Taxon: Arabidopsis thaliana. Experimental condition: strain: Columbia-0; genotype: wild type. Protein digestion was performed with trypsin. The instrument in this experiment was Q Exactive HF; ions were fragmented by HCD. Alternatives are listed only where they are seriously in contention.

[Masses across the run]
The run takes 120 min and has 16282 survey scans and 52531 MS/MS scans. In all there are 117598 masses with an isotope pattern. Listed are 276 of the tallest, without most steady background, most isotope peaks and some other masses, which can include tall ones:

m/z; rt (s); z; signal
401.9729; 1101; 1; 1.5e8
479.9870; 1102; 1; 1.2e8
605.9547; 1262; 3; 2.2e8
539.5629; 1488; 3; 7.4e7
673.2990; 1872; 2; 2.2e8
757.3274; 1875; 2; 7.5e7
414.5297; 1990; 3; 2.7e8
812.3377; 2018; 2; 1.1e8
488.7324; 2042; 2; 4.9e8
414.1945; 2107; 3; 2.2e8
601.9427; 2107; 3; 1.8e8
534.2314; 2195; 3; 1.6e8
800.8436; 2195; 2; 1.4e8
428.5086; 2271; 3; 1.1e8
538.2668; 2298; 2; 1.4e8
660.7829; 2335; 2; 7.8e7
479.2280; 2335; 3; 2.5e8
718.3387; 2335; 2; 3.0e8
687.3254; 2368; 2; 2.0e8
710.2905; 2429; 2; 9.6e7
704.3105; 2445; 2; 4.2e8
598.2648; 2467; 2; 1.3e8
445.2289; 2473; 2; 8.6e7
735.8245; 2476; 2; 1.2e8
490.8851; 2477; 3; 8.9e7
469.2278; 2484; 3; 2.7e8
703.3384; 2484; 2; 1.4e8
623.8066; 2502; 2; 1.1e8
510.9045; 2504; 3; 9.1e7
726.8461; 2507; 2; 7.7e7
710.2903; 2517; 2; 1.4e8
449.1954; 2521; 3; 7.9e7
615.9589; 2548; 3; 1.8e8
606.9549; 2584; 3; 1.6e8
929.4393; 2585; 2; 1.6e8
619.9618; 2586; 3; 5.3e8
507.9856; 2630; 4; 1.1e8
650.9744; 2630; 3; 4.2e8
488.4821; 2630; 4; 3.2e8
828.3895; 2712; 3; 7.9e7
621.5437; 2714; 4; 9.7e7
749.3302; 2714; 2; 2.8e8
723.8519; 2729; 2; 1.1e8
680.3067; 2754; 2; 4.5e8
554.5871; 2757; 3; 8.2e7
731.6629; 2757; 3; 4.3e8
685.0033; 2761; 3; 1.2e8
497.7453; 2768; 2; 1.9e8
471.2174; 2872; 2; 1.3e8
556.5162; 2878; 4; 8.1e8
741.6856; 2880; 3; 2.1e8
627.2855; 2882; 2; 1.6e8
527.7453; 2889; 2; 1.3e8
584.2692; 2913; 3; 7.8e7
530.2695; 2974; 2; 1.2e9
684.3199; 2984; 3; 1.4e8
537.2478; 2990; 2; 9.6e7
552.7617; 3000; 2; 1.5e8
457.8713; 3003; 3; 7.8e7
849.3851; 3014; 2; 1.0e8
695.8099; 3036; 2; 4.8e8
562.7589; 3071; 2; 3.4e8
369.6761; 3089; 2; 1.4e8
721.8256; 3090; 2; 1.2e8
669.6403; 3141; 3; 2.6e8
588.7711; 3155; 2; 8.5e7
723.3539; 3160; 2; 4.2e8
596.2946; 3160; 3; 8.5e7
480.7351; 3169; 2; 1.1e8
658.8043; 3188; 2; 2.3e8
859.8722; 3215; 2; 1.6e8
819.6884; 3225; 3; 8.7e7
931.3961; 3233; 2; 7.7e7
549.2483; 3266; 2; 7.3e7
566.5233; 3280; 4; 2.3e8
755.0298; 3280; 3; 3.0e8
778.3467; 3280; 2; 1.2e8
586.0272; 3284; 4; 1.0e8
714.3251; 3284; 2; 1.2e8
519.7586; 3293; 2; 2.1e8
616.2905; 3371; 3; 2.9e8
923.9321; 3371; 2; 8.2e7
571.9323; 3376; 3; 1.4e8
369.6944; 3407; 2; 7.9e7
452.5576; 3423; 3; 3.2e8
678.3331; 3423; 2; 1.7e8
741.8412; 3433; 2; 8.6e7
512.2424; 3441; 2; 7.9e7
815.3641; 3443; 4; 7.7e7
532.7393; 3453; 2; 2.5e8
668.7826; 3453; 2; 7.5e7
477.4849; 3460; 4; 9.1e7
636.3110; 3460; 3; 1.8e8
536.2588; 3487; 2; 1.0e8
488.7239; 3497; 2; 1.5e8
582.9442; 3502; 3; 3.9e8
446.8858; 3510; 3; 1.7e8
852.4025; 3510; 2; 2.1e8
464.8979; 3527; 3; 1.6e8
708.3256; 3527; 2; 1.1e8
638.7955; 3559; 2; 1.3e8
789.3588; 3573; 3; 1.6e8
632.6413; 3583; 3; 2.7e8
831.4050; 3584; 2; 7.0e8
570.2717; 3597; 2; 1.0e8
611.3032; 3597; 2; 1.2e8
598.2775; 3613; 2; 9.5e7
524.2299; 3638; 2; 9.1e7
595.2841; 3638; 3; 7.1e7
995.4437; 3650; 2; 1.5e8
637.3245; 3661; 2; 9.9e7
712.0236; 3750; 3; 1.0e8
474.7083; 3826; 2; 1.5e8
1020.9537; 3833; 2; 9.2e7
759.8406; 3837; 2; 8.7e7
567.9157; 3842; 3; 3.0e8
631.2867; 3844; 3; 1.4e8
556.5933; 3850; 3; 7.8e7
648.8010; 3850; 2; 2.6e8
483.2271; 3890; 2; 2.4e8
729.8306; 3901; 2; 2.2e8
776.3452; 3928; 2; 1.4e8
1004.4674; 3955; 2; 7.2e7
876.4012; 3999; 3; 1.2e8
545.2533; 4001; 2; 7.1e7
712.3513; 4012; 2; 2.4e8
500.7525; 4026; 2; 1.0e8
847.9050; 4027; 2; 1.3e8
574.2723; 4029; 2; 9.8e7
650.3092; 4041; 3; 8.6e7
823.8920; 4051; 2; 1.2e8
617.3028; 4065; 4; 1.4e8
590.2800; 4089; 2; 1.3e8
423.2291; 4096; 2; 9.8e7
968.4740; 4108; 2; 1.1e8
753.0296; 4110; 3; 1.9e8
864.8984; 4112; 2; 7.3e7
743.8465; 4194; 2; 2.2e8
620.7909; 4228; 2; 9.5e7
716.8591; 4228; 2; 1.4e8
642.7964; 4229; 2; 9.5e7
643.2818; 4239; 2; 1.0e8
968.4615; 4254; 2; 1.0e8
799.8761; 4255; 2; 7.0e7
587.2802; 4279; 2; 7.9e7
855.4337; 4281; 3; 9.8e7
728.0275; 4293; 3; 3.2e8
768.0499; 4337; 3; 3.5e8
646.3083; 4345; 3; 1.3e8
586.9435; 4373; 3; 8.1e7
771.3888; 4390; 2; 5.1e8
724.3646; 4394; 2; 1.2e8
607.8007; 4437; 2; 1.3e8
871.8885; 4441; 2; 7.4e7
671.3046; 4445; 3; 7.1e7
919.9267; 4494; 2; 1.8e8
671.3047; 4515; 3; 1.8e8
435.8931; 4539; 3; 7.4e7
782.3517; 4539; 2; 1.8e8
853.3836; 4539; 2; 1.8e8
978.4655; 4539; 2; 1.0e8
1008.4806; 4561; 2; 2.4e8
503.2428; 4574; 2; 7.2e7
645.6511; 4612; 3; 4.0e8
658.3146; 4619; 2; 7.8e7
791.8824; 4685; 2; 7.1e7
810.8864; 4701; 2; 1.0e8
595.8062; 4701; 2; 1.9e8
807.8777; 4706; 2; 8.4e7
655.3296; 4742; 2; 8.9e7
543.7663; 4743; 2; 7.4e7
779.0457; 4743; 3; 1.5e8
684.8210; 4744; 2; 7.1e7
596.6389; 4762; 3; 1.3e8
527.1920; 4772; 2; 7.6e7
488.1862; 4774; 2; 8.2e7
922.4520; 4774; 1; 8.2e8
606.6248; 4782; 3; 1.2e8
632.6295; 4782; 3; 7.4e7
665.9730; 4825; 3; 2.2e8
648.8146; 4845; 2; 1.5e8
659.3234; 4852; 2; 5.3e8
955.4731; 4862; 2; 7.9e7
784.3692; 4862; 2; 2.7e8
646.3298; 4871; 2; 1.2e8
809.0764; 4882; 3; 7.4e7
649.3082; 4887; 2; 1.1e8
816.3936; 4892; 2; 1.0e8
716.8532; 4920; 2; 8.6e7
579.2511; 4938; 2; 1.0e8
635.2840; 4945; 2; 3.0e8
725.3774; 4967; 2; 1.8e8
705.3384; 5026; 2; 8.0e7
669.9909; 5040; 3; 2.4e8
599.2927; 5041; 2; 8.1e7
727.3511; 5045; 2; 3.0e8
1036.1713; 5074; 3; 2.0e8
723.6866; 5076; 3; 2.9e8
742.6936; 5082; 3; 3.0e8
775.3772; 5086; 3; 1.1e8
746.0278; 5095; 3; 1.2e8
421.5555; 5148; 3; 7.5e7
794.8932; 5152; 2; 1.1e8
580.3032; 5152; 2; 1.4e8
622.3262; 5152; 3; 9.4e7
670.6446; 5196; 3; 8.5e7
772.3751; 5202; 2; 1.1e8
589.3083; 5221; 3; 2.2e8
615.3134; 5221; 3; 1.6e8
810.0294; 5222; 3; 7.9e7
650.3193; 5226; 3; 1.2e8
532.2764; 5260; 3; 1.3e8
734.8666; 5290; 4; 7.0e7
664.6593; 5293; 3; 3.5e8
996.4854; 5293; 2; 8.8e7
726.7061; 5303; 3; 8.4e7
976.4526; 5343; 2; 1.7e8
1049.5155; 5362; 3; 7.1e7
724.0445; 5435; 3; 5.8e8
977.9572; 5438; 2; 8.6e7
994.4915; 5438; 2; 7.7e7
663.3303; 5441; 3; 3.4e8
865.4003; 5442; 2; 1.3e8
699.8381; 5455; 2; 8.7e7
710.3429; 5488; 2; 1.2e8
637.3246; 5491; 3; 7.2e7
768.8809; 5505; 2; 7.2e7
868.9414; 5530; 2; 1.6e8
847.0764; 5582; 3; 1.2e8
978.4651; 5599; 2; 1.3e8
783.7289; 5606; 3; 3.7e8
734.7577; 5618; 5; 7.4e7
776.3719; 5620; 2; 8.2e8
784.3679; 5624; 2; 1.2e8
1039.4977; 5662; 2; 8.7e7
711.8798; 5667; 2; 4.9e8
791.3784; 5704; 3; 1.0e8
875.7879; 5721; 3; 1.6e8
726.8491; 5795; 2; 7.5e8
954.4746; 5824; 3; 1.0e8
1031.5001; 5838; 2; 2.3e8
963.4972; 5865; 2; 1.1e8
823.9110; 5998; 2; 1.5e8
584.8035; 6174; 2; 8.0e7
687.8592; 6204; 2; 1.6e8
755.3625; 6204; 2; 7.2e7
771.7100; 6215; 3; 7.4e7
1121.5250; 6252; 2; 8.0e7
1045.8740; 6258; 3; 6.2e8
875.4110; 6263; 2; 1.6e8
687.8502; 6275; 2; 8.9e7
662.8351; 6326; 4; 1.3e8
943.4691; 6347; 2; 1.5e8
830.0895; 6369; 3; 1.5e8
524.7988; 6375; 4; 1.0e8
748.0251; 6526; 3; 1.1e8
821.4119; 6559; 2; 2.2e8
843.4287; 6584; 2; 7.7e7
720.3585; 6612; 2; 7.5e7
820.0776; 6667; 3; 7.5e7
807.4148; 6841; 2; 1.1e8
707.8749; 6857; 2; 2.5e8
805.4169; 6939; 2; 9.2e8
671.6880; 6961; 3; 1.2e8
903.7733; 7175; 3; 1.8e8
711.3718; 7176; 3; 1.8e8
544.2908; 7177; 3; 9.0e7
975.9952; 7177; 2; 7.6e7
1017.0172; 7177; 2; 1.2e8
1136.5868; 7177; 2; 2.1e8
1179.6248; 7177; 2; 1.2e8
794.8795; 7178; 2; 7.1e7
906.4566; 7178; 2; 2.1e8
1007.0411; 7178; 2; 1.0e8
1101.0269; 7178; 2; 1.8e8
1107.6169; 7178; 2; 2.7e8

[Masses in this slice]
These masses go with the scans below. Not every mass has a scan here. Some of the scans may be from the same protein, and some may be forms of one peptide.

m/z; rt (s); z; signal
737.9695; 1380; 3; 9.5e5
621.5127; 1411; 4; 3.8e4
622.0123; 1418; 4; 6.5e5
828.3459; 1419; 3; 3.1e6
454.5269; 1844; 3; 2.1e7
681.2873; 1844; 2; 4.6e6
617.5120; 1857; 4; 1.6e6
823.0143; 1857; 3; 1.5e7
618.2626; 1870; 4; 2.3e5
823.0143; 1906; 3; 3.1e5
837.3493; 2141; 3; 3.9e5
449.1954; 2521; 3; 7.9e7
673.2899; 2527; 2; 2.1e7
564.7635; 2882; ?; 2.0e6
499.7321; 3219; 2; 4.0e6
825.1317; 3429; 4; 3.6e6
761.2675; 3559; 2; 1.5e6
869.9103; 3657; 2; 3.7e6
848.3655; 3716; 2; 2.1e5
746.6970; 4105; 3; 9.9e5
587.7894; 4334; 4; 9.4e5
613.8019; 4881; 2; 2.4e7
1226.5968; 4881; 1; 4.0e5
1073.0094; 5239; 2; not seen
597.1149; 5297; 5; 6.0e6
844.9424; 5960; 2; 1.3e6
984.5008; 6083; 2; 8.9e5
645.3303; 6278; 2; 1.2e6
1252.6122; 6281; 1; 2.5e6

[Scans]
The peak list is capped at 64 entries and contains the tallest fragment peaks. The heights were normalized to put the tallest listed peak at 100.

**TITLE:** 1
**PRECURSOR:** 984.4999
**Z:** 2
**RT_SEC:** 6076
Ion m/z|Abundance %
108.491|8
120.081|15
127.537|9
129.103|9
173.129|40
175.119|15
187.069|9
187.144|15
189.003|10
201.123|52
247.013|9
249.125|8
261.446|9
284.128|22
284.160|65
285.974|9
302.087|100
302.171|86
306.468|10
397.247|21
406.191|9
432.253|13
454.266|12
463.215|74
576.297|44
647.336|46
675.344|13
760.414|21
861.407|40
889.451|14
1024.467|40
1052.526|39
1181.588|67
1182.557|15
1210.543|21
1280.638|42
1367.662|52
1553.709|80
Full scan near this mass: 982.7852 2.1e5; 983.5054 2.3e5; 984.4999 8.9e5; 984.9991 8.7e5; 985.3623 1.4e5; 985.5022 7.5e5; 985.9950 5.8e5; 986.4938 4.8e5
Interpreted peaks:
129.10 → y1-18
173.13 → a2
201.12 → b2
284.16 → b3-18
302.17 → b3
397.25 → b4-18
406.19 → y4
454.27 → b5-18
463.22 → y5
576.30 → y6
647.34 → y7
760.41 → y8
889.45 → y9
1052.53 → y10
1280.64 → y12
1367.66 → y13
1553.71 → y15
Proposed peptide: SLTLGESVEYEIALGSDGK - 0.90
Protein: Cold shock domain-containing protein 3 (CSP3, Q94C69)

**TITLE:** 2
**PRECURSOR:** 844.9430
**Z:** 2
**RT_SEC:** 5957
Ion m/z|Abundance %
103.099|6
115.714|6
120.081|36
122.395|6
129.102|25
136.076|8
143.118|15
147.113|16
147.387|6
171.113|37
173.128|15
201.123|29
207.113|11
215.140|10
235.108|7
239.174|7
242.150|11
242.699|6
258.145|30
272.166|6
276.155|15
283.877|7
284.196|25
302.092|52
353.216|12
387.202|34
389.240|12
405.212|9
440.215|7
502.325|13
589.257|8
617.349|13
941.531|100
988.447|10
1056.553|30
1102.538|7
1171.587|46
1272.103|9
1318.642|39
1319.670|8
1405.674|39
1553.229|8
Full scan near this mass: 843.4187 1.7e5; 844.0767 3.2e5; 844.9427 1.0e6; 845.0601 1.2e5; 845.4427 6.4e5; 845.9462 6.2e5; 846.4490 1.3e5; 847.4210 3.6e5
Interpreted peaks:
120.08 → imm(F)
129.10 → y1-18
143.12 → a2
147.11 → y1
171.11 → b2
173.13 → internal LS-28
201.12 → internal LS
207.11 → internal SF-28
235.11 → internal SF
258.15 → y2-18
276.16 → y2
284.20 → b3
353.22 → b4-18
389.24 → y3
405.21 → internal GLSF
440.22 → internal DPNI
502.33 → y4
617.35 → y5
941.53 → y8
1056.55 → y9
1171.59 → y10
1318.64 → y11
1405.67 → y12
Proposed peptide: IGLSFDDPNIDLIEK - 0.99
Protein: Uncharacterized protein F24D7.14 (TRM12, Q9CAD2)

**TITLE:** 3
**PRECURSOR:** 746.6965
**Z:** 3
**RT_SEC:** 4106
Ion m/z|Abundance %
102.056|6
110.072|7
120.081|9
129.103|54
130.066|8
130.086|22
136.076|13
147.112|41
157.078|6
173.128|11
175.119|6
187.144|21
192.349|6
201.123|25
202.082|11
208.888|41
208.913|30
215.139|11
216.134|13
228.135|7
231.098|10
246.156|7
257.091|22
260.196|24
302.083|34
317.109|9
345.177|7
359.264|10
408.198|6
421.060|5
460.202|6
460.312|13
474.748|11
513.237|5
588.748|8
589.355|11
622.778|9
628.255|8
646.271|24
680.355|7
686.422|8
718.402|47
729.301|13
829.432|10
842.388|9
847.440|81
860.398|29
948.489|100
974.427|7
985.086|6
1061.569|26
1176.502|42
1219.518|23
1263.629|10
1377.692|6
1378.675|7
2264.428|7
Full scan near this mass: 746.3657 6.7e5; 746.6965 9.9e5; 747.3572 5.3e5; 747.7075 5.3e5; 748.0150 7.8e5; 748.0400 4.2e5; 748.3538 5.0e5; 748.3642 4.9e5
Interpreted peaks:
102.06 → imm(E)
129.10 → y1-18
130.09 → y1-17
147.11 → y1
173.13 → internal TV-28
187.14 → internal TI-28
201.12 → internal TV
202.08 → internal NS
215.14 → internal TI
216.13 → b2
228.14 → internal IN
231.10 → internal ET
260.20 → y2
317.11 → internal NSD
345.18 → b3
359.26 → y3
460.20 → b4
460.31 → y4
474.75 → y8^2+
588.75 → b11^2+
589.36 → y5
628.26 → b6-18
646.27 → b6
718.40 → y6
729.30 → b7-18
829.43 → y7-18
842.39 → b8-18
847.44 → y7
860.40 → b8
948.49 → y8
974.43 → b9
1061.57 → y9
1176.50 → b11
1263.63 → y11
Proposed peptide: SKEDGETINSDLTEEETVIK isolated at M+1 - 0.99
Protein: ATP-dependent DNA helicase DDM1 (DDM1, Q9XFH4)

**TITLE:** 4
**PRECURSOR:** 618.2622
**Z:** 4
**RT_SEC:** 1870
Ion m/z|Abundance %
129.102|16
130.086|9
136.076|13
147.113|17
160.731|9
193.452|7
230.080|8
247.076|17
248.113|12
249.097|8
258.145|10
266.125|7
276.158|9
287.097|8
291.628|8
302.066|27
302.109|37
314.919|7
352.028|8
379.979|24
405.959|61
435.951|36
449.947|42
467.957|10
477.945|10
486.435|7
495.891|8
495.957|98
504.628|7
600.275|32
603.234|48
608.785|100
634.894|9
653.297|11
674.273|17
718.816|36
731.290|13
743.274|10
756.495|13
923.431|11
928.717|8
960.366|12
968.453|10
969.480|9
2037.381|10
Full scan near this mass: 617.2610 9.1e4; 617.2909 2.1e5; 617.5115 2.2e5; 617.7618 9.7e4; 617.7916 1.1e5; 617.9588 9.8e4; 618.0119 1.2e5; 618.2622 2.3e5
Interpreted peaks:
129.10 → y1-18
130.09 → y1-17
147.11 → y1
603.23 → b5
653.30 → y11^2+
674.27 → b6
718.82 → y12^2+
731.29 → b7
960.37 → b9
Proposed peptide: DRSEDAGNDAMDVDDEQQSNKK isolated at M+3 - 0.90
Protein: Nucleolar GTP-binding protein 1 (At1g50920, Q9C6I8)

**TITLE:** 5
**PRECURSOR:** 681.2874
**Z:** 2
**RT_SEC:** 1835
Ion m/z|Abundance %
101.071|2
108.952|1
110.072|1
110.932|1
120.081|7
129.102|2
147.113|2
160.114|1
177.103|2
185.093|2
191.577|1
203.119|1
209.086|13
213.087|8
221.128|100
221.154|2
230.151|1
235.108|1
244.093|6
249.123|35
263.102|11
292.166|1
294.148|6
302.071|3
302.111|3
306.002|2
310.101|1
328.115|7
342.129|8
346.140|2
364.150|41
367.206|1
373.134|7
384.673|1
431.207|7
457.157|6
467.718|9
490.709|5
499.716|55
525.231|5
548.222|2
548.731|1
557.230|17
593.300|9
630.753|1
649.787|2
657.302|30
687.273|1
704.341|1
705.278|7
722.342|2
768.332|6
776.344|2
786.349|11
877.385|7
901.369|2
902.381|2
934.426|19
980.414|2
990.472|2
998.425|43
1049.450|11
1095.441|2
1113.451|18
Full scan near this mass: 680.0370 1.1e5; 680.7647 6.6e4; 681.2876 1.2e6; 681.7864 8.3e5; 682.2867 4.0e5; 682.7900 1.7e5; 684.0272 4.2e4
Interpreted peaks:
110.07 → imm(H)
120.08 → imm(F)
129.10 → y1-18
147.11 → y1
185.09 → internal DP-28
213.09 → internal DP
221.13 → a2
230.15 → y2-64
235.11 → internal FD-28
249.12 → b2
263.10 → internal FD
294.15 → y2
328.12 → internal DPD
342.13 → internal PDE
346.14 → b3-18
364.15 → b3
367.21 → y3-64
384.67 → y6-18^2+
431.21 → y3
457.16 → internal DPDE
467.72 → y8-64^2+
490.71 → y8-18^2+
499.72 → y8^2+
525.23 → y9-64^2+
548.22 → y9-18^2+
557.23 → y9^2+
593.30 → y5-64
657.30 → y5
705.28 → b6
722.34 → y6-64
768.33 → y6-18
786.35 → y6
901.37 → y7
934.43 → y8-64
980.41 → y8-18
998.43 → y8
1049.45 → y9-64
1095.44 → y9-18
1113.45 → y9
Proposed peptide: TFDPDEPEHM[Oxidation]K - 0.99
Protein: NEDD8-activating enzyme E1 catalytic subunit (ECR1, O65041)
Further peaks fit a co-eluting peptide: NEEITAADENEK (2+), giving b2 244.09, b3 373.13, y7 776.34, y8 877.39, y9 990.47

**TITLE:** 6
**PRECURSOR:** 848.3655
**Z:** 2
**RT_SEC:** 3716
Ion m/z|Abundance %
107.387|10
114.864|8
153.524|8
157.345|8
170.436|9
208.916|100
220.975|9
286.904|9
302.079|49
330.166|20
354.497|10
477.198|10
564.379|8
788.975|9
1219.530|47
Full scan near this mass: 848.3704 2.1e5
Interpreted peaks:
330.17 → b3
477.20 → b4
1219.53 → y10
Proposed peptide: TDLM[Oxidation]PMENISEEDR - 0.50; TDLM[Oxidation]PMENLSEEDR - 0.05
Protein: Nucleolar GTP-binding protein 1 (At1g50920, Q9C6I8), if the peptide is right

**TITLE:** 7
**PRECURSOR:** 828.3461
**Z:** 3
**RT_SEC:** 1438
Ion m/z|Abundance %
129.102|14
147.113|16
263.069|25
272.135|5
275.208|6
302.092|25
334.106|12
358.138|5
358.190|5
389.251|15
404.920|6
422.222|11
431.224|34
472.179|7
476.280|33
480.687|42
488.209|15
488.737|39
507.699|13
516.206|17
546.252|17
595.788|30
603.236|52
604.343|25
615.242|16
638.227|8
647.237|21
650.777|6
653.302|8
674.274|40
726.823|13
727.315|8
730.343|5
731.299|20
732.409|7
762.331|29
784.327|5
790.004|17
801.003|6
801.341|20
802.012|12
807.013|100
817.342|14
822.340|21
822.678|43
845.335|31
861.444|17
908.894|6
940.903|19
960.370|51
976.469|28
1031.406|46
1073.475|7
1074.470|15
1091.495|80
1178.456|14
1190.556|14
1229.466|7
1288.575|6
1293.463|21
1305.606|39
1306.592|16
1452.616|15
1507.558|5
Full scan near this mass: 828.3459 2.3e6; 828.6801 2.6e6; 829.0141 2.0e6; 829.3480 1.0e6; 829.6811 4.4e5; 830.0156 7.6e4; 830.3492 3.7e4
Interpreted peaks:
129.10 → y1-18
147.11 → y1
263.07 → internal M[Oxidation]D
272.14 → b2
275.21 → y2
334.11 → internal DAM[Oxidation]
358.14 → internal DAGN
358.19 → y6-17^2+
389.25 → y3
422.22 → y7-18^2+
431.22 → y7^2+
472.18 → b9-17^2+
476.28 → y4
480.69 → b9^2+
488.21 → b4
488.74 → y8^2+
507.70 → b10-17^2+
516.21 → b10^2+
546.25 → y9^2+
595.79 → y10^2+
603.24 → b5
604.34 → y5
638.23 → b12-18^2+
647.24 → b12^2+
653.30 → y11^2+
674.27 → b6
726.82 → y12^2+
731.30 → b7
732.41 → y6
762.33 → y13^2+
790.00 → y21^3+
807.01 → p-64^3+
817.34 → a8
822.34 → p-18^3+
822.68 → p-17^3+
845.34 → b8
861.44 → y7
940.90 → y17^2+
960.37 → b9
976.47 → y8
1031.41 → b10
1073.48 → y9-18
1074.47 → y9-17
1091.50 → y9
1190.56 → y10
1229.47 → b12-64
1288.58 → y11-17
1293.46 → b12
1305.61 → y11
1452.62 → y12
1507.56 → b14
Proposed peptide: DRSEDAGNDAM[Oxidation]DVDDEQQSNKK - 0.99
Protein: Nucleolar GTP-binding protein 1 (At1g50920, Q9C6I8)

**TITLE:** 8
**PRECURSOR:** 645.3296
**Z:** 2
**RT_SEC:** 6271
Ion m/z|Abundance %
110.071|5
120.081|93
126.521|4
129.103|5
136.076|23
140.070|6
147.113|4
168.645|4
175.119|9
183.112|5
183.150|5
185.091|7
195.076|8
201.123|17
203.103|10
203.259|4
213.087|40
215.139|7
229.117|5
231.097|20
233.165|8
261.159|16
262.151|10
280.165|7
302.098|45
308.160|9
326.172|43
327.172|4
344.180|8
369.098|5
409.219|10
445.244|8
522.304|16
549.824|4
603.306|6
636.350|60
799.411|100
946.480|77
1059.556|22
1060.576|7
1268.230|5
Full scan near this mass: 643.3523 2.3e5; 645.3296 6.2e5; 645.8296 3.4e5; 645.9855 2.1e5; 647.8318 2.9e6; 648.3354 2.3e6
Interpreted peaks:
120.08 → imm(F)
136.08 → imm(Y)
175.12 → y1
203.10 → a2
213.09 → b2-18
215.14 → internal TL
231.10 → b2
233.17 → internal LF-28
261.16 → internal LF
262.15 → y2
326.17 → b3-18
344.18 → b3
409.22 → y3
522.30 → y4
636.35 → y5
799.41 → y6
946.48 → y7
1059.56 → y8
Proposed peptide: ETLFYNLFSR - 0.99
Protein: Protein DEFECTIVE IN MERISTEM SILENCING 3 (DMS3, Q94A79)

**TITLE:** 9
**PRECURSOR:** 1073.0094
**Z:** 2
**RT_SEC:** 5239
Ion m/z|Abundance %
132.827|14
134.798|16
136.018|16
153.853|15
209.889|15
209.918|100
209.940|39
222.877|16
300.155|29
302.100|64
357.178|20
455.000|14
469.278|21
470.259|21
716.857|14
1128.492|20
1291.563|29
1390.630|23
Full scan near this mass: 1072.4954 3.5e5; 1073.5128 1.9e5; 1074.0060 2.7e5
Interpreted peaks:
300.16 → b3
357.18 → internal IGAD
470.26 → b5
1128.49 → y10
1291.56 → y11
1390.63 → y12
Proposed peptide: EAVIGADVVYSDVW[Trp->Kynurenin]ASM[Oxidation]GQK - 0.35
Protein: Ornithine transcarbamylase, chloroplastic (OTC, O50039), if the peptide is right

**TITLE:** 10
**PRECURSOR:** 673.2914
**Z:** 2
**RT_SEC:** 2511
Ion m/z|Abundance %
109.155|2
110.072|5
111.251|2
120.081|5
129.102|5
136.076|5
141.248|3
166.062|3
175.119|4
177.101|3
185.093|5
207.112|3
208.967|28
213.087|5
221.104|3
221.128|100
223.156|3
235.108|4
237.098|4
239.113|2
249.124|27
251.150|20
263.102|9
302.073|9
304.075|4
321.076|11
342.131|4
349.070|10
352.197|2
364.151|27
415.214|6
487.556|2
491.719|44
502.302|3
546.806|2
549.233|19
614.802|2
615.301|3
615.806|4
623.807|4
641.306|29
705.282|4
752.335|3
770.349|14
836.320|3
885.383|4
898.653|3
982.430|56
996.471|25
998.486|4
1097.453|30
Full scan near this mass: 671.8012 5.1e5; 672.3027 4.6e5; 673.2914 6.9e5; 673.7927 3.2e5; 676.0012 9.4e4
Compared with scan 5, the neutral mass is about 15.99 Da lighter. The peaks in common include that scan's b2, b3 and b6. Shifted by that mass: that scan's y3 to 415.21, y5 to 641.31, y6 to 770.35, y7 to 885.38, y8 to 982.43.
Interpreted peaks:
110.07 → imm(H)
120.08 → imm(F)
129.10 → y1-18
185.09 → internal DP-28
213.09 → internal DP
221.13 → a2
235.11 → internal FD-28
249.12 → b2
263.10 → internal FD
342.13 → internal PDE
364.15 → b3
415.21 → y3
491.72 → y8^2+
549.23 → y9^2+
641.31 → y5
705.28 → b6
752.34 → y6-18
770.35 → y6
885.38 → y7
982.43 → y8
1097.45 → y9
Proposed peptide: TFDPDEPEHMK - 0.99
Protein: NEDD8-activating enzyme E1 catalytic subunit (ECR1, O65041)

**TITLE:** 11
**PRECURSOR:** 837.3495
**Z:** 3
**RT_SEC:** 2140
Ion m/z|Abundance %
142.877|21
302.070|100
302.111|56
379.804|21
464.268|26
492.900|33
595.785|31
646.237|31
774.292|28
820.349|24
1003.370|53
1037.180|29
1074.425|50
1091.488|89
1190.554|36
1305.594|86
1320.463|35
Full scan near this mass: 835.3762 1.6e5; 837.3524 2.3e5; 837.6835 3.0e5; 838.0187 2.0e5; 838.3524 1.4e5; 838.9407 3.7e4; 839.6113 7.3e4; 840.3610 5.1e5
Interpreted peaks:
595.79 → y10^2+
646.24 → b5
774.29 → b7
1003.37 → b9
1074.43 → b10
1091.49 → y9
1190.55 → y10
1305.59 → y11
1320.46 → b12
Proposed peptide: [Carbamyl]-DRSEDAGNDAMDVDDEQQSNKK - 0.35
Protein: Nucleolar GTP-binding protein 1 (At1g50920, Q9C6I8), if the peptide is right

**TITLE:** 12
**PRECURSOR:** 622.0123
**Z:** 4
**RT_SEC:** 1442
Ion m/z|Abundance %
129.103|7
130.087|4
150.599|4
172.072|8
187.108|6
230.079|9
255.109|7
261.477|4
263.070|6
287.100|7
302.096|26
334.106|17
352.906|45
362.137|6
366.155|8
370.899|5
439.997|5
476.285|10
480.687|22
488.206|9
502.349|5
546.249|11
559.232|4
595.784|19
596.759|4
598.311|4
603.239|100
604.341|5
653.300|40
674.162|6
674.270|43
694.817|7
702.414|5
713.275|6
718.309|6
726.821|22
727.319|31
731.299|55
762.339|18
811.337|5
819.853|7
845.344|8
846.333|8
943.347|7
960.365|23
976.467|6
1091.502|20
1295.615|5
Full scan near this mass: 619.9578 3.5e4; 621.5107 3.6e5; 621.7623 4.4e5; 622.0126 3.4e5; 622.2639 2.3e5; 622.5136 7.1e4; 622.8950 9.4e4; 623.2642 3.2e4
Interpreted peaks:
129.10 → y1-18
130.09 → y1-17
172.07 → internal GN
230.08 → internal ND
255.11 → b2-17
263.07 → internal M[Oxidation]D
287.10 → internal GND
334.11 → internal DAM[Oxidation]
362.14 → internal M[Oxidation]DV
366.16 → b7^2+
476.29 → y4
480.69 → b9^2+
488.21 → b4
546.25 → y9^2+
595.78 → y10^2+
603.24 → b5
604.34 → y5
653.30 → y11^2+
674.27 → b6
694.82 → y12-64^2+
713.28 → b7-18
718.31 → y12-17^2+
726.82 → y12^2+
727.32 → y12^2+ isotope
731.30 → b7
762.34 → y13^2+
811.34 → y14-17^2+
819.85 → y14^2+
845.34 → b8
943.35 → b9-17
960.37 → b9
976.47 → y8
1091.50 → y9
Proposed peptide: DRSEDAGNDAM[Oxidation]DVDDEQQSNKK isolated at M+2 - 0.99
Protein: Nucleolar GTP-binding protein 1 (At1g50920, Q9C6I8)

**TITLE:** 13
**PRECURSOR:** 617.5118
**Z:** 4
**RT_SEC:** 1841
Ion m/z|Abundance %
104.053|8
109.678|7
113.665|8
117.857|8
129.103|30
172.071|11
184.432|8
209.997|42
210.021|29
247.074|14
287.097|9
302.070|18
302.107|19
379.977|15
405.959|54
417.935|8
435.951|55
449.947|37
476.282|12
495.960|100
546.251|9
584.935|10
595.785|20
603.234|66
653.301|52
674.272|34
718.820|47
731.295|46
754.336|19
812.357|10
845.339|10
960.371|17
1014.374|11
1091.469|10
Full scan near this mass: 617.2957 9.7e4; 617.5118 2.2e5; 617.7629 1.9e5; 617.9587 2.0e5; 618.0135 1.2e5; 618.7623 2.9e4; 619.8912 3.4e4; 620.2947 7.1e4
Against scan 7, this peptide measures about 16.00 Da lighter. Shared peaks include scan 7's b6, b7, b8, b9, y4, y9^2+, y10^2+ and y11^2+. Shifted by that mass, divided by the ion's charge: that scan's y12^2+ to 718.82, y13^2+ to 754.34.
Interpreted peaks:
104.05 → imm(M)
129.10 → y1-18
172.07 → internal GN
247.07 → internal MD
287.10 → internal GND
476.28 → y4
546.25 → y9^2+
595.79 → y10^2+
603.23 → b5
653.30 → y11^2+
674.27 → b6
718.82 → y12^2+
731.30 → b7
754.34 → y13^2+
845.34 → b8
960.37 → b9
1014.37 → b10-17
Proposed peptide: DRSEDAGNDAMDVDDEQQSNKK - 0.90
Protein: Nucleolar GTP-binding protein 1 (At1g50920, Q9C6I8)

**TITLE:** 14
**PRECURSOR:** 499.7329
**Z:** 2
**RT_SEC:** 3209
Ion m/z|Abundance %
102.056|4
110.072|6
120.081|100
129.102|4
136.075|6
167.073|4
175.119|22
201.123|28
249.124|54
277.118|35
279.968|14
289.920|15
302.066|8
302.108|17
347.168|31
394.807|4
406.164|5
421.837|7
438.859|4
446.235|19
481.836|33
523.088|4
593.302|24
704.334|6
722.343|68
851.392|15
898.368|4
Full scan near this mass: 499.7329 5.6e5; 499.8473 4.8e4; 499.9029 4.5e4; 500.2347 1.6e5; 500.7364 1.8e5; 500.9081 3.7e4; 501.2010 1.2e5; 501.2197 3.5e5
Interpreted peaks:
102.06 → imm(E)
120.08 → imm(F)
175.12 → y1
249.12 → a2
277.12 → b2
347.17 → y3
406.16 → b3
446.24 → y4
593.30 → y5
704.33 → y6-18
722.34 → y6
851.39 → y7
Proposed peptide: FEEFVGDR - 0.99
Protein: Cytochrome P450-like protein (F12B17_50, Q9LXB2)

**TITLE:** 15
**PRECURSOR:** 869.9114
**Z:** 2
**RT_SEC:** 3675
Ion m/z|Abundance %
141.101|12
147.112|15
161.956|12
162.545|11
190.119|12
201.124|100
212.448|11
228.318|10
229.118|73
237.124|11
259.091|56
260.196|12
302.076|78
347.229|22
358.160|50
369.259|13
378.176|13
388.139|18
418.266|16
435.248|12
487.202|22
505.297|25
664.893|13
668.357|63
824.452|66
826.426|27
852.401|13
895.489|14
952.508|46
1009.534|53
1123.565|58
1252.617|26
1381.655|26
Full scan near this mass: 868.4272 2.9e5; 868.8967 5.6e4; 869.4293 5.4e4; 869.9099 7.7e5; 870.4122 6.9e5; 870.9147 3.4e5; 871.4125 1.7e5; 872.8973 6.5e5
Interpreted peaks:
147.11 → y1
201.12 → a2
229.12 → b2
259.09 → internal EE
260.20 → y2
347.23 → y3
358.16 → b3
418.27 → y4
487.20 → b4
505.30 → y5
668.36 → y6
824.45 → y8
895.49 → y9
952.51 → y10
1009.53 → y11
1123.57 → y12
1252.62 → y13
1381.66 → y14
Proposed peptide: DLEEENGGAGVYSASLK - 0.99
Protein: Nucleolar GTP-binding protein 1 (At1g50920, Q9C6I8)

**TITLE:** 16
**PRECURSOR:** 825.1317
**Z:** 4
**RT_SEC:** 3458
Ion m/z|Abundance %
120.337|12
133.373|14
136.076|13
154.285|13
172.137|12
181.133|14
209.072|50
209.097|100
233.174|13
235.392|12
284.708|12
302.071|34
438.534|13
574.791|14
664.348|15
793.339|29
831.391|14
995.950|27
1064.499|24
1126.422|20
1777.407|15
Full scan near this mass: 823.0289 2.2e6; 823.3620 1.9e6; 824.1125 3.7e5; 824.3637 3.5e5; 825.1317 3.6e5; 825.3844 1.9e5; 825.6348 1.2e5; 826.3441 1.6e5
Interpreted peaks: no assignments
Proposed peptide: unassigned

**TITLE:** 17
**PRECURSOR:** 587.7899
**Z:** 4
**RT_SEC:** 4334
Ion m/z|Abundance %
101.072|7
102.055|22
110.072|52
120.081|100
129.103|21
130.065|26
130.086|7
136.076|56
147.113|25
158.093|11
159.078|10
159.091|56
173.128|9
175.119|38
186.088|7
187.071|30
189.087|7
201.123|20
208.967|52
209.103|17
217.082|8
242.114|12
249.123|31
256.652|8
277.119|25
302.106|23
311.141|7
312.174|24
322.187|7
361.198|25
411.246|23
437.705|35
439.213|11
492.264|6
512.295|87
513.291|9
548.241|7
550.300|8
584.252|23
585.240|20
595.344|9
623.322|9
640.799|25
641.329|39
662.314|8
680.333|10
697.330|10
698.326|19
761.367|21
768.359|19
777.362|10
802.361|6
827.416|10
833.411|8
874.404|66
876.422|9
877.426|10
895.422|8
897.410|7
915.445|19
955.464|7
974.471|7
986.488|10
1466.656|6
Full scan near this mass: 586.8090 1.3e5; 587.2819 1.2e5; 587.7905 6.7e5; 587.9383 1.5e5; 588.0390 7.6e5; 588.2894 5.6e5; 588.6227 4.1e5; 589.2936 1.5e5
Interpreted peaks:
101.07 → imm(Q)
102.06 → imm(E)
110.07 → imm(H)
136.08 → imm(Y)
158.09 → a2
159.09 → imm(W)
175.12 → y1
186.09 → b2
256.65 → y4^2+
312.17 → y2
322.19 → internal AHL
411.25 → y3
512.30 → y4
584.25 → b10^2+
623.32 → y5-18
640.80 → b11^2+
641.33 → y5
697.33 → b12^2+
761.37 → b13^2+
827.42 → y6
955.46 → y7
Proposed peptide: NAAHC[Carbamidomethyl]IEYAHLIQWETVHR - 0.99
Protein: NEDD8-activating enzyme E1 catalytic subunit (ECR1, O65041)

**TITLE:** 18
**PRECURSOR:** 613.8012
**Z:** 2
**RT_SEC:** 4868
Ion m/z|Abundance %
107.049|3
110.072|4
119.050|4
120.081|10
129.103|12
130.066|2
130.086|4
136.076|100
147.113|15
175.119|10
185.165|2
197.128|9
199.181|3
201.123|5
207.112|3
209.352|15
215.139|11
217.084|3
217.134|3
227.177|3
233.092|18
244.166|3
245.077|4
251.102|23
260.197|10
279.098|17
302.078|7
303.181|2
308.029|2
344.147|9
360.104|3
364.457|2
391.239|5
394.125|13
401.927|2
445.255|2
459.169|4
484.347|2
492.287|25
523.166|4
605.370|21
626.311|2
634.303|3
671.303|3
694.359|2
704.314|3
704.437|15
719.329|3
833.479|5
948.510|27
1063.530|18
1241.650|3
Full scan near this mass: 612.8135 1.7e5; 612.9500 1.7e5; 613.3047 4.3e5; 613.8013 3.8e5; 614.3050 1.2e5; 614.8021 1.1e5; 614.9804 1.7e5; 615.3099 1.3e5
Interpreted peaks:
129.10 → y1-18
130.09 → y1-17
136.08 → imm(Y)
147.11 → y1
197.13 → internal IT-18
215.14 → internal IT
217.08 → internal DE-28
245.08 → internal DE
251.10 → a2
260.20 → y2
279.10 → b2
344.15 → internal DEV
360.10 → internal DDE
391.24 → y3
394.13 → b3
492.29 → y4
523.17 → b4
605.37 → y5
704.44 → y6
833.48 → y7
948.51 → y8
1063.53 → y9
Proposed peptide: YDDEVITMLK - 0.99
Protein: Serine protease SPPA, chloroplastic (SPPA, Q9C9C0)

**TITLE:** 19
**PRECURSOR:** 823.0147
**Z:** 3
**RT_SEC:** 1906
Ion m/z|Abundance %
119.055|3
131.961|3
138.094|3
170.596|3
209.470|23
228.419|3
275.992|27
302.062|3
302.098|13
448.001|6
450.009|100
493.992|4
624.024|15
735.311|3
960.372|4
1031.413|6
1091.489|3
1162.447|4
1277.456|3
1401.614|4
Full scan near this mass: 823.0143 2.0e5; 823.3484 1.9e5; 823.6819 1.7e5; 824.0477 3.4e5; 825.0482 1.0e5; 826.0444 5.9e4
Against scan 7, the neutral mass is about 15.99 Da lighter. Recurring here: scan 7's b9, b10 and y9. Moved by the same mass: that scan's b12 to 1277.46.
Interpreted peaks:
960.37 → b9
1031.41 → b10
1091.49 → y9
1162.45 → b11
1277.46 → b12
Proposed peptide: DRSEDAGNDAMDVDDEQQSNKK - 0.60
Protein: Nucleolar GTP-binding protein 1 (At1g50920, Q9C6I8), if the peptide is right

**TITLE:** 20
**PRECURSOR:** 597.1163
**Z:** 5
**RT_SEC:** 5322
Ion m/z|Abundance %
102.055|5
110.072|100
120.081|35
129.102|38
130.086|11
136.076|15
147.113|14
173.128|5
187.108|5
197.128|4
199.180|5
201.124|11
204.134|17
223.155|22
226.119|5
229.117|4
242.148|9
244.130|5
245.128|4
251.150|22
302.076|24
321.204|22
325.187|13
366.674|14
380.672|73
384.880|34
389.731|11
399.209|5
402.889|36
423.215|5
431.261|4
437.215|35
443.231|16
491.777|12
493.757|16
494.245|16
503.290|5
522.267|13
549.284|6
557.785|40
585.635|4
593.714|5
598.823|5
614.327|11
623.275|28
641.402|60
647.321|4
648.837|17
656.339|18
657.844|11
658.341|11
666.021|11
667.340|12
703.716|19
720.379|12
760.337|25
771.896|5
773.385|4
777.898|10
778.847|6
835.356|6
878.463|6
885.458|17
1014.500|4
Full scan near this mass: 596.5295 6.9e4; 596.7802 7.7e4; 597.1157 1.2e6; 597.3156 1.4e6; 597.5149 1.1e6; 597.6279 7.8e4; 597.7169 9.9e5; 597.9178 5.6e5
Interpreted peaks:
102.06 → imm(E)
110.07 → imm(H)
120.08 → imm(F)
129.10 → y1-18
130.09 → y1-17
147.11 → y1
173.13 → internal IS-28
187.11 → y2-17
201.12 → internal IS
204.13 → y2
223.16 → a2
229.12 → internal ID
242.15 → internal LGA
244.13 → internal DK
251.15 → b2
321.20 → y6^2+
325.19 → internal PLN
380.67 → b6^2+
389.73 → y7^2+
431.26 → y4
437.22 → b7^2+
491.78 → y9^2+
493.76 → b8^2+
522.27 → b9^2+
557.79 → b10^2+
585.64 → y16^3+
593.71 → p-17^5+
598.82 → y11^2+
614.33 → b11^2+
623.28 → b5
641.40 → y6
648.84 → b12-18^2+
656.34 → y12^2+
657.84 → b12^2+
658.34 → b12^2+ isotope
666.02 → y19^3+
667.34 → b18^3+
703.72 → y20^3+
720.38 → y13^2+
760.34 → b6
771.90 → b14^2+
777.90 → y14^2+
Proposed peptide: HINEEHILGAISIDKDVDGFHPLNIGK - 0.99
Protein: Bifunctional protein FolD 2 (FOLD2, Q9LHH7)

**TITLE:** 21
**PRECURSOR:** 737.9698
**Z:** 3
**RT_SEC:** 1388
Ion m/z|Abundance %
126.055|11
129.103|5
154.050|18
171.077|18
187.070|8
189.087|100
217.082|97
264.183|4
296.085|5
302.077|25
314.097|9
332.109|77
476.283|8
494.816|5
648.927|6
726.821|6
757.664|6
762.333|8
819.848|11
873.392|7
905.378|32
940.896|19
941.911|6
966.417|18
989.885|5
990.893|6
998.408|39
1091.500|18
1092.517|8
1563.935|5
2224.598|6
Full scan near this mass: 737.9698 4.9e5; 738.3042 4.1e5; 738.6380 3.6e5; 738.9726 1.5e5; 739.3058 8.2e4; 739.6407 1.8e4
Against scan 7, the neutral mass is about 271.13 Da lighter. Shared peaks include that scan's y4, y9, y12^2+, y13^2+ and y17^2+. Moved by the same mass: that scan's b4 to 217.08 (b2 here), b5 to 332.11 (b3 here).
Interpreted peaks:
129.10 → y1-18
187.07 → internal DA
189.09 → a2
217.08 → b2
314.10 → b3-18
332.11 → b3
476.28 → y4
726.82 → y12^2+
762.33 → y13^2+
819.85 → y14^2+
905.38 → y16^2+
940.90 → y17^2+
966.42 → y18-64^2+
989.89 → y18-17^2+
998.41 → y18^2+
1091.50 → y9
Proposed peptide: SEDAGNDAM[Oxidation]DVDDEQQSNKK - 0.90
Protein: Nucleolar GTP-binding protein 1 (At1g50920, Q9C6I8)

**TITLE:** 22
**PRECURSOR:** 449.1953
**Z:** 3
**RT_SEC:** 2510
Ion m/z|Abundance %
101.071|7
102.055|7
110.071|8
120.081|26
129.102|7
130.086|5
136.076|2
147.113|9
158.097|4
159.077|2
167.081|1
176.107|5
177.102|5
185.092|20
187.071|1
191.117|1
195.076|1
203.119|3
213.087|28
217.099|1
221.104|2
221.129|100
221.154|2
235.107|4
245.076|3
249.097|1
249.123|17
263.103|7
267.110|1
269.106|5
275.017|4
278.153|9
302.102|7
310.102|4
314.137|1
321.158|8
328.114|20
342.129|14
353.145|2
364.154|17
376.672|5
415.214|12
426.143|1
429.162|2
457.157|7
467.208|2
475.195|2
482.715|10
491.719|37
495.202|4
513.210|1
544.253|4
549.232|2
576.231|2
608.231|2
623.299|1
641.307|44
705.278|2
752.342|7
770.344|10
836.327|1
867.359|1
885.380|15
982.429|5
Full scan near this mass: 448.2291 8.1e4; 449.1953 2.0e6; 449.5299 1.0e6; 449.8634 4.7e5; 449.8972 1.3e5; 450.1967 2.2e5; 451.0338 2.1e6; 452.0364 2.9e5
Same neutral mass as scan 10, in a different charge state and at about the same time. The peaks in common include that scan's b6, y3, y5, y6, y7, y8, y8^2+ and y9^2+.
Interpreted peaks:
102.06 → imm(E)
110.07 → imm(H)
120.08 → imm(F)
129.10 → y1-18
130.09 → y1-17
147.11 → y1
185.09 → internal DP-28
213.09 → internal DP
221.13 → a2
235.11 → internal FD-28
245.08 → internal DE
249.10 → internal EH-18
249.12 → b2
263.10 → internal FD
267.11 → internal EH
269.11 → internal HM
278.15 → y2
321.16 → y5^2+
328.11 → internal DPD
342.13 → internal PDE
364.15 → b3
376.67 → y6-18^2+
415.21 → y3
457.16 → internal DPDE
482.72 → y8-18^2+
491.72 → y8^2+
495.20 → internal PEHM
544.25 → y4
549.23 → y9^2+
576.23 → b5
623.30 → y5-18
641.31 → y5
705.28 → b6
752.34 → y6-18
770.34 → y6
867.36 → y7-18
885.38 → y7
982.43 → y8
Proposed peptide: TFDPDEPEHMK - 0.99
Protein: NEDD8-activating enzyme E1 catalytic subunit (ECR1, O65041)

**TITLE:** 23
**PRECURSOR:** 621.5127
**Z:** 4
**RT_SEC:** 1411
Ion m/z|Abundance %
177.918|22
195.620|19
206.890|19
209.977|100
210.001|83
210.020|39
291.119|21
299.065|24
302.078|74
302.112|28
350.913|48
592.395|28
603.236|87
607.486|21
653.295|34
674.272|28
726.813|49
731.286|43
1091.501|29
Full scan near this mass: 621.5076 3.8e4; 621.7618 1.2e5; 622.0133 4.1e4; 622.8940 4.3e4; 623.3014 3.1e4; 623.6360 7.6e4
The same neutral mass as scan 7, in a different charge state and at about the same time. Shared peaks include scan 7's b5, b6, b7, y9, y11^2+ and y12^2+.
Interpreted peaks:
603.24 → b5
653.30 → y11^2+
674.27 → b6
726.81 → y12^2+
731.29 → b7
1091.50 → y9
Proposed peptide: DRSEDAGNDAM[Oxidation]DVDDEQQSNKK - 0.90
Protein: Nucleolar GTP-binding protein 1 (At1g50920, Q9C6I8)

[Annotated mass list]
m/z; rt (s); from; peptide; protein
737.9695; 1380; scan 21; SEDAGNDAM[Oxidation]DVDDEQQSNKK; At1g50920
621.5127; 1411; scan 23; DRSEDAGNDAM[Oxidation]DVDDEQQSNKK; At1g50920
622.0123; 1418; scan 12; DRSEDAGNDAM[Oxidation]DVDDEQQSNKK isolated at M+2; At1g50920
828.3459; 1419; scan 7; DRSEDAGNDAM[Oxidation]DVDDEQQSNKK; At1g50920
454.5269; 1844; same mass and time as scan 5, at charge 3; TFDPDEPEHM[Oxidation]K; ECR1
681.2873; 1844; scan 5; TFDPDEPEHM[Oxidation]K; ECR1
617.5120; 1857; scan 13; DRSEDAGNDAMDVDDEQQSNKK; At1g50920
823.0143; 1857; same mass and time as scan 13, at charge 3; DRSEDAGNDAMDVDDEQQSNKK; At1g50920
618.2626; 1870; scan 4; DRSEDAGNDAMDVDDEQQSNKK isolated at M+3; At1g50920
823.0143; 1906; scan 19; DRSEDAGNDAMDVDDEQQSNKK (uncertain); At1g50920, if the peptide is right
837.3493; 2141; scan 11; [Carbamyl]-DRSEDAGNDAMDVDDEQQSNKK (only a guess); At1g50920, if the peptide is right
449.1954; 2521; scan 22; TFDPDEPEHMK; ECR1
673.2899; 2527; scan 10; TFDPDEPEHMK; ECR1
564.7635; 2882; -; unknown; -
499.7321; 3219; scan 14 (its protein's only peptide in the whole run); FEEFVGDR; Cytochrome P450-like protein (Q9LXB2) (rests on one peptide)
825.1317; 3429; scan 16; unknown; -
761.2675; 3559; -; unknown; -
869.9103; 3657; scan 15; DLEEENGGAGVYSASLK; At1g50920
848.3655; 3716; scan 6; TDLM[Oxidation]PMENISEEDR (uncertain); At1g50920, if the peptide is right
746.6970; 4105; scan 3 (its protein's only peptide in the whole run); SKEDGETINSDLTEEETVIK isolated at M+1; DDM1 (rests on one peptide)
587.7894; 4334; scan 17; NAAHC[Carbamidomethyl]IEYAHLIQWETVHR; ECR1
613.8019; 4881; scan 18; YDDEVITMLK; SPPA
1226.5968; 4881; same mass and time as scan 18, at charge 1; YDDEVITMLK; SPPA
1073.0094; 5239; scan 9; EAVIGADVVYSDVW[Trp->Kynurenin]ASM[Oxidation]GQK (only a guess); OTC, if the peptide is right
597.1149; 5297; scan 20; HINEEHILGAISIDKDVDGFHPLNIGK; FOLD2
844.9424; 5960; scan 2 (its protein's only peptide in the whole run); IGLSFDDPNIDLIEK; TRM12 (rests on one peptide)
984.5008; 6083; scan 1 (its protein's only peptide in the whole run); SLTLGESVEYEIALGSDGK; CSP3 (rests on one peptide)
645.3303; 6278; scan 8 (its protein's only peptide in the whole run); ETLFYNLFSR; DMS3 (rests on one peptide)
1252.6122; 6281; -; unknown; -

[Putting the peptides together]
- Scans 4, 7, 12, 13, 15, 21 and 23: 3 peptides of Nucleolar GTP-binding protein 1 (At1g50920, Q9C6I8). These scans cover residues 410-426 and 566-587 of its 671 residues. Scans 6, 11 and 19 may belong here too.
- Scans 5, 10, 17 and 22: 2 peptides of NEDD8-activating enzyme E1 catalytic subunit (ECR1, O65041). These scans cover residues 223-241 and 244-254 of its 454 residues.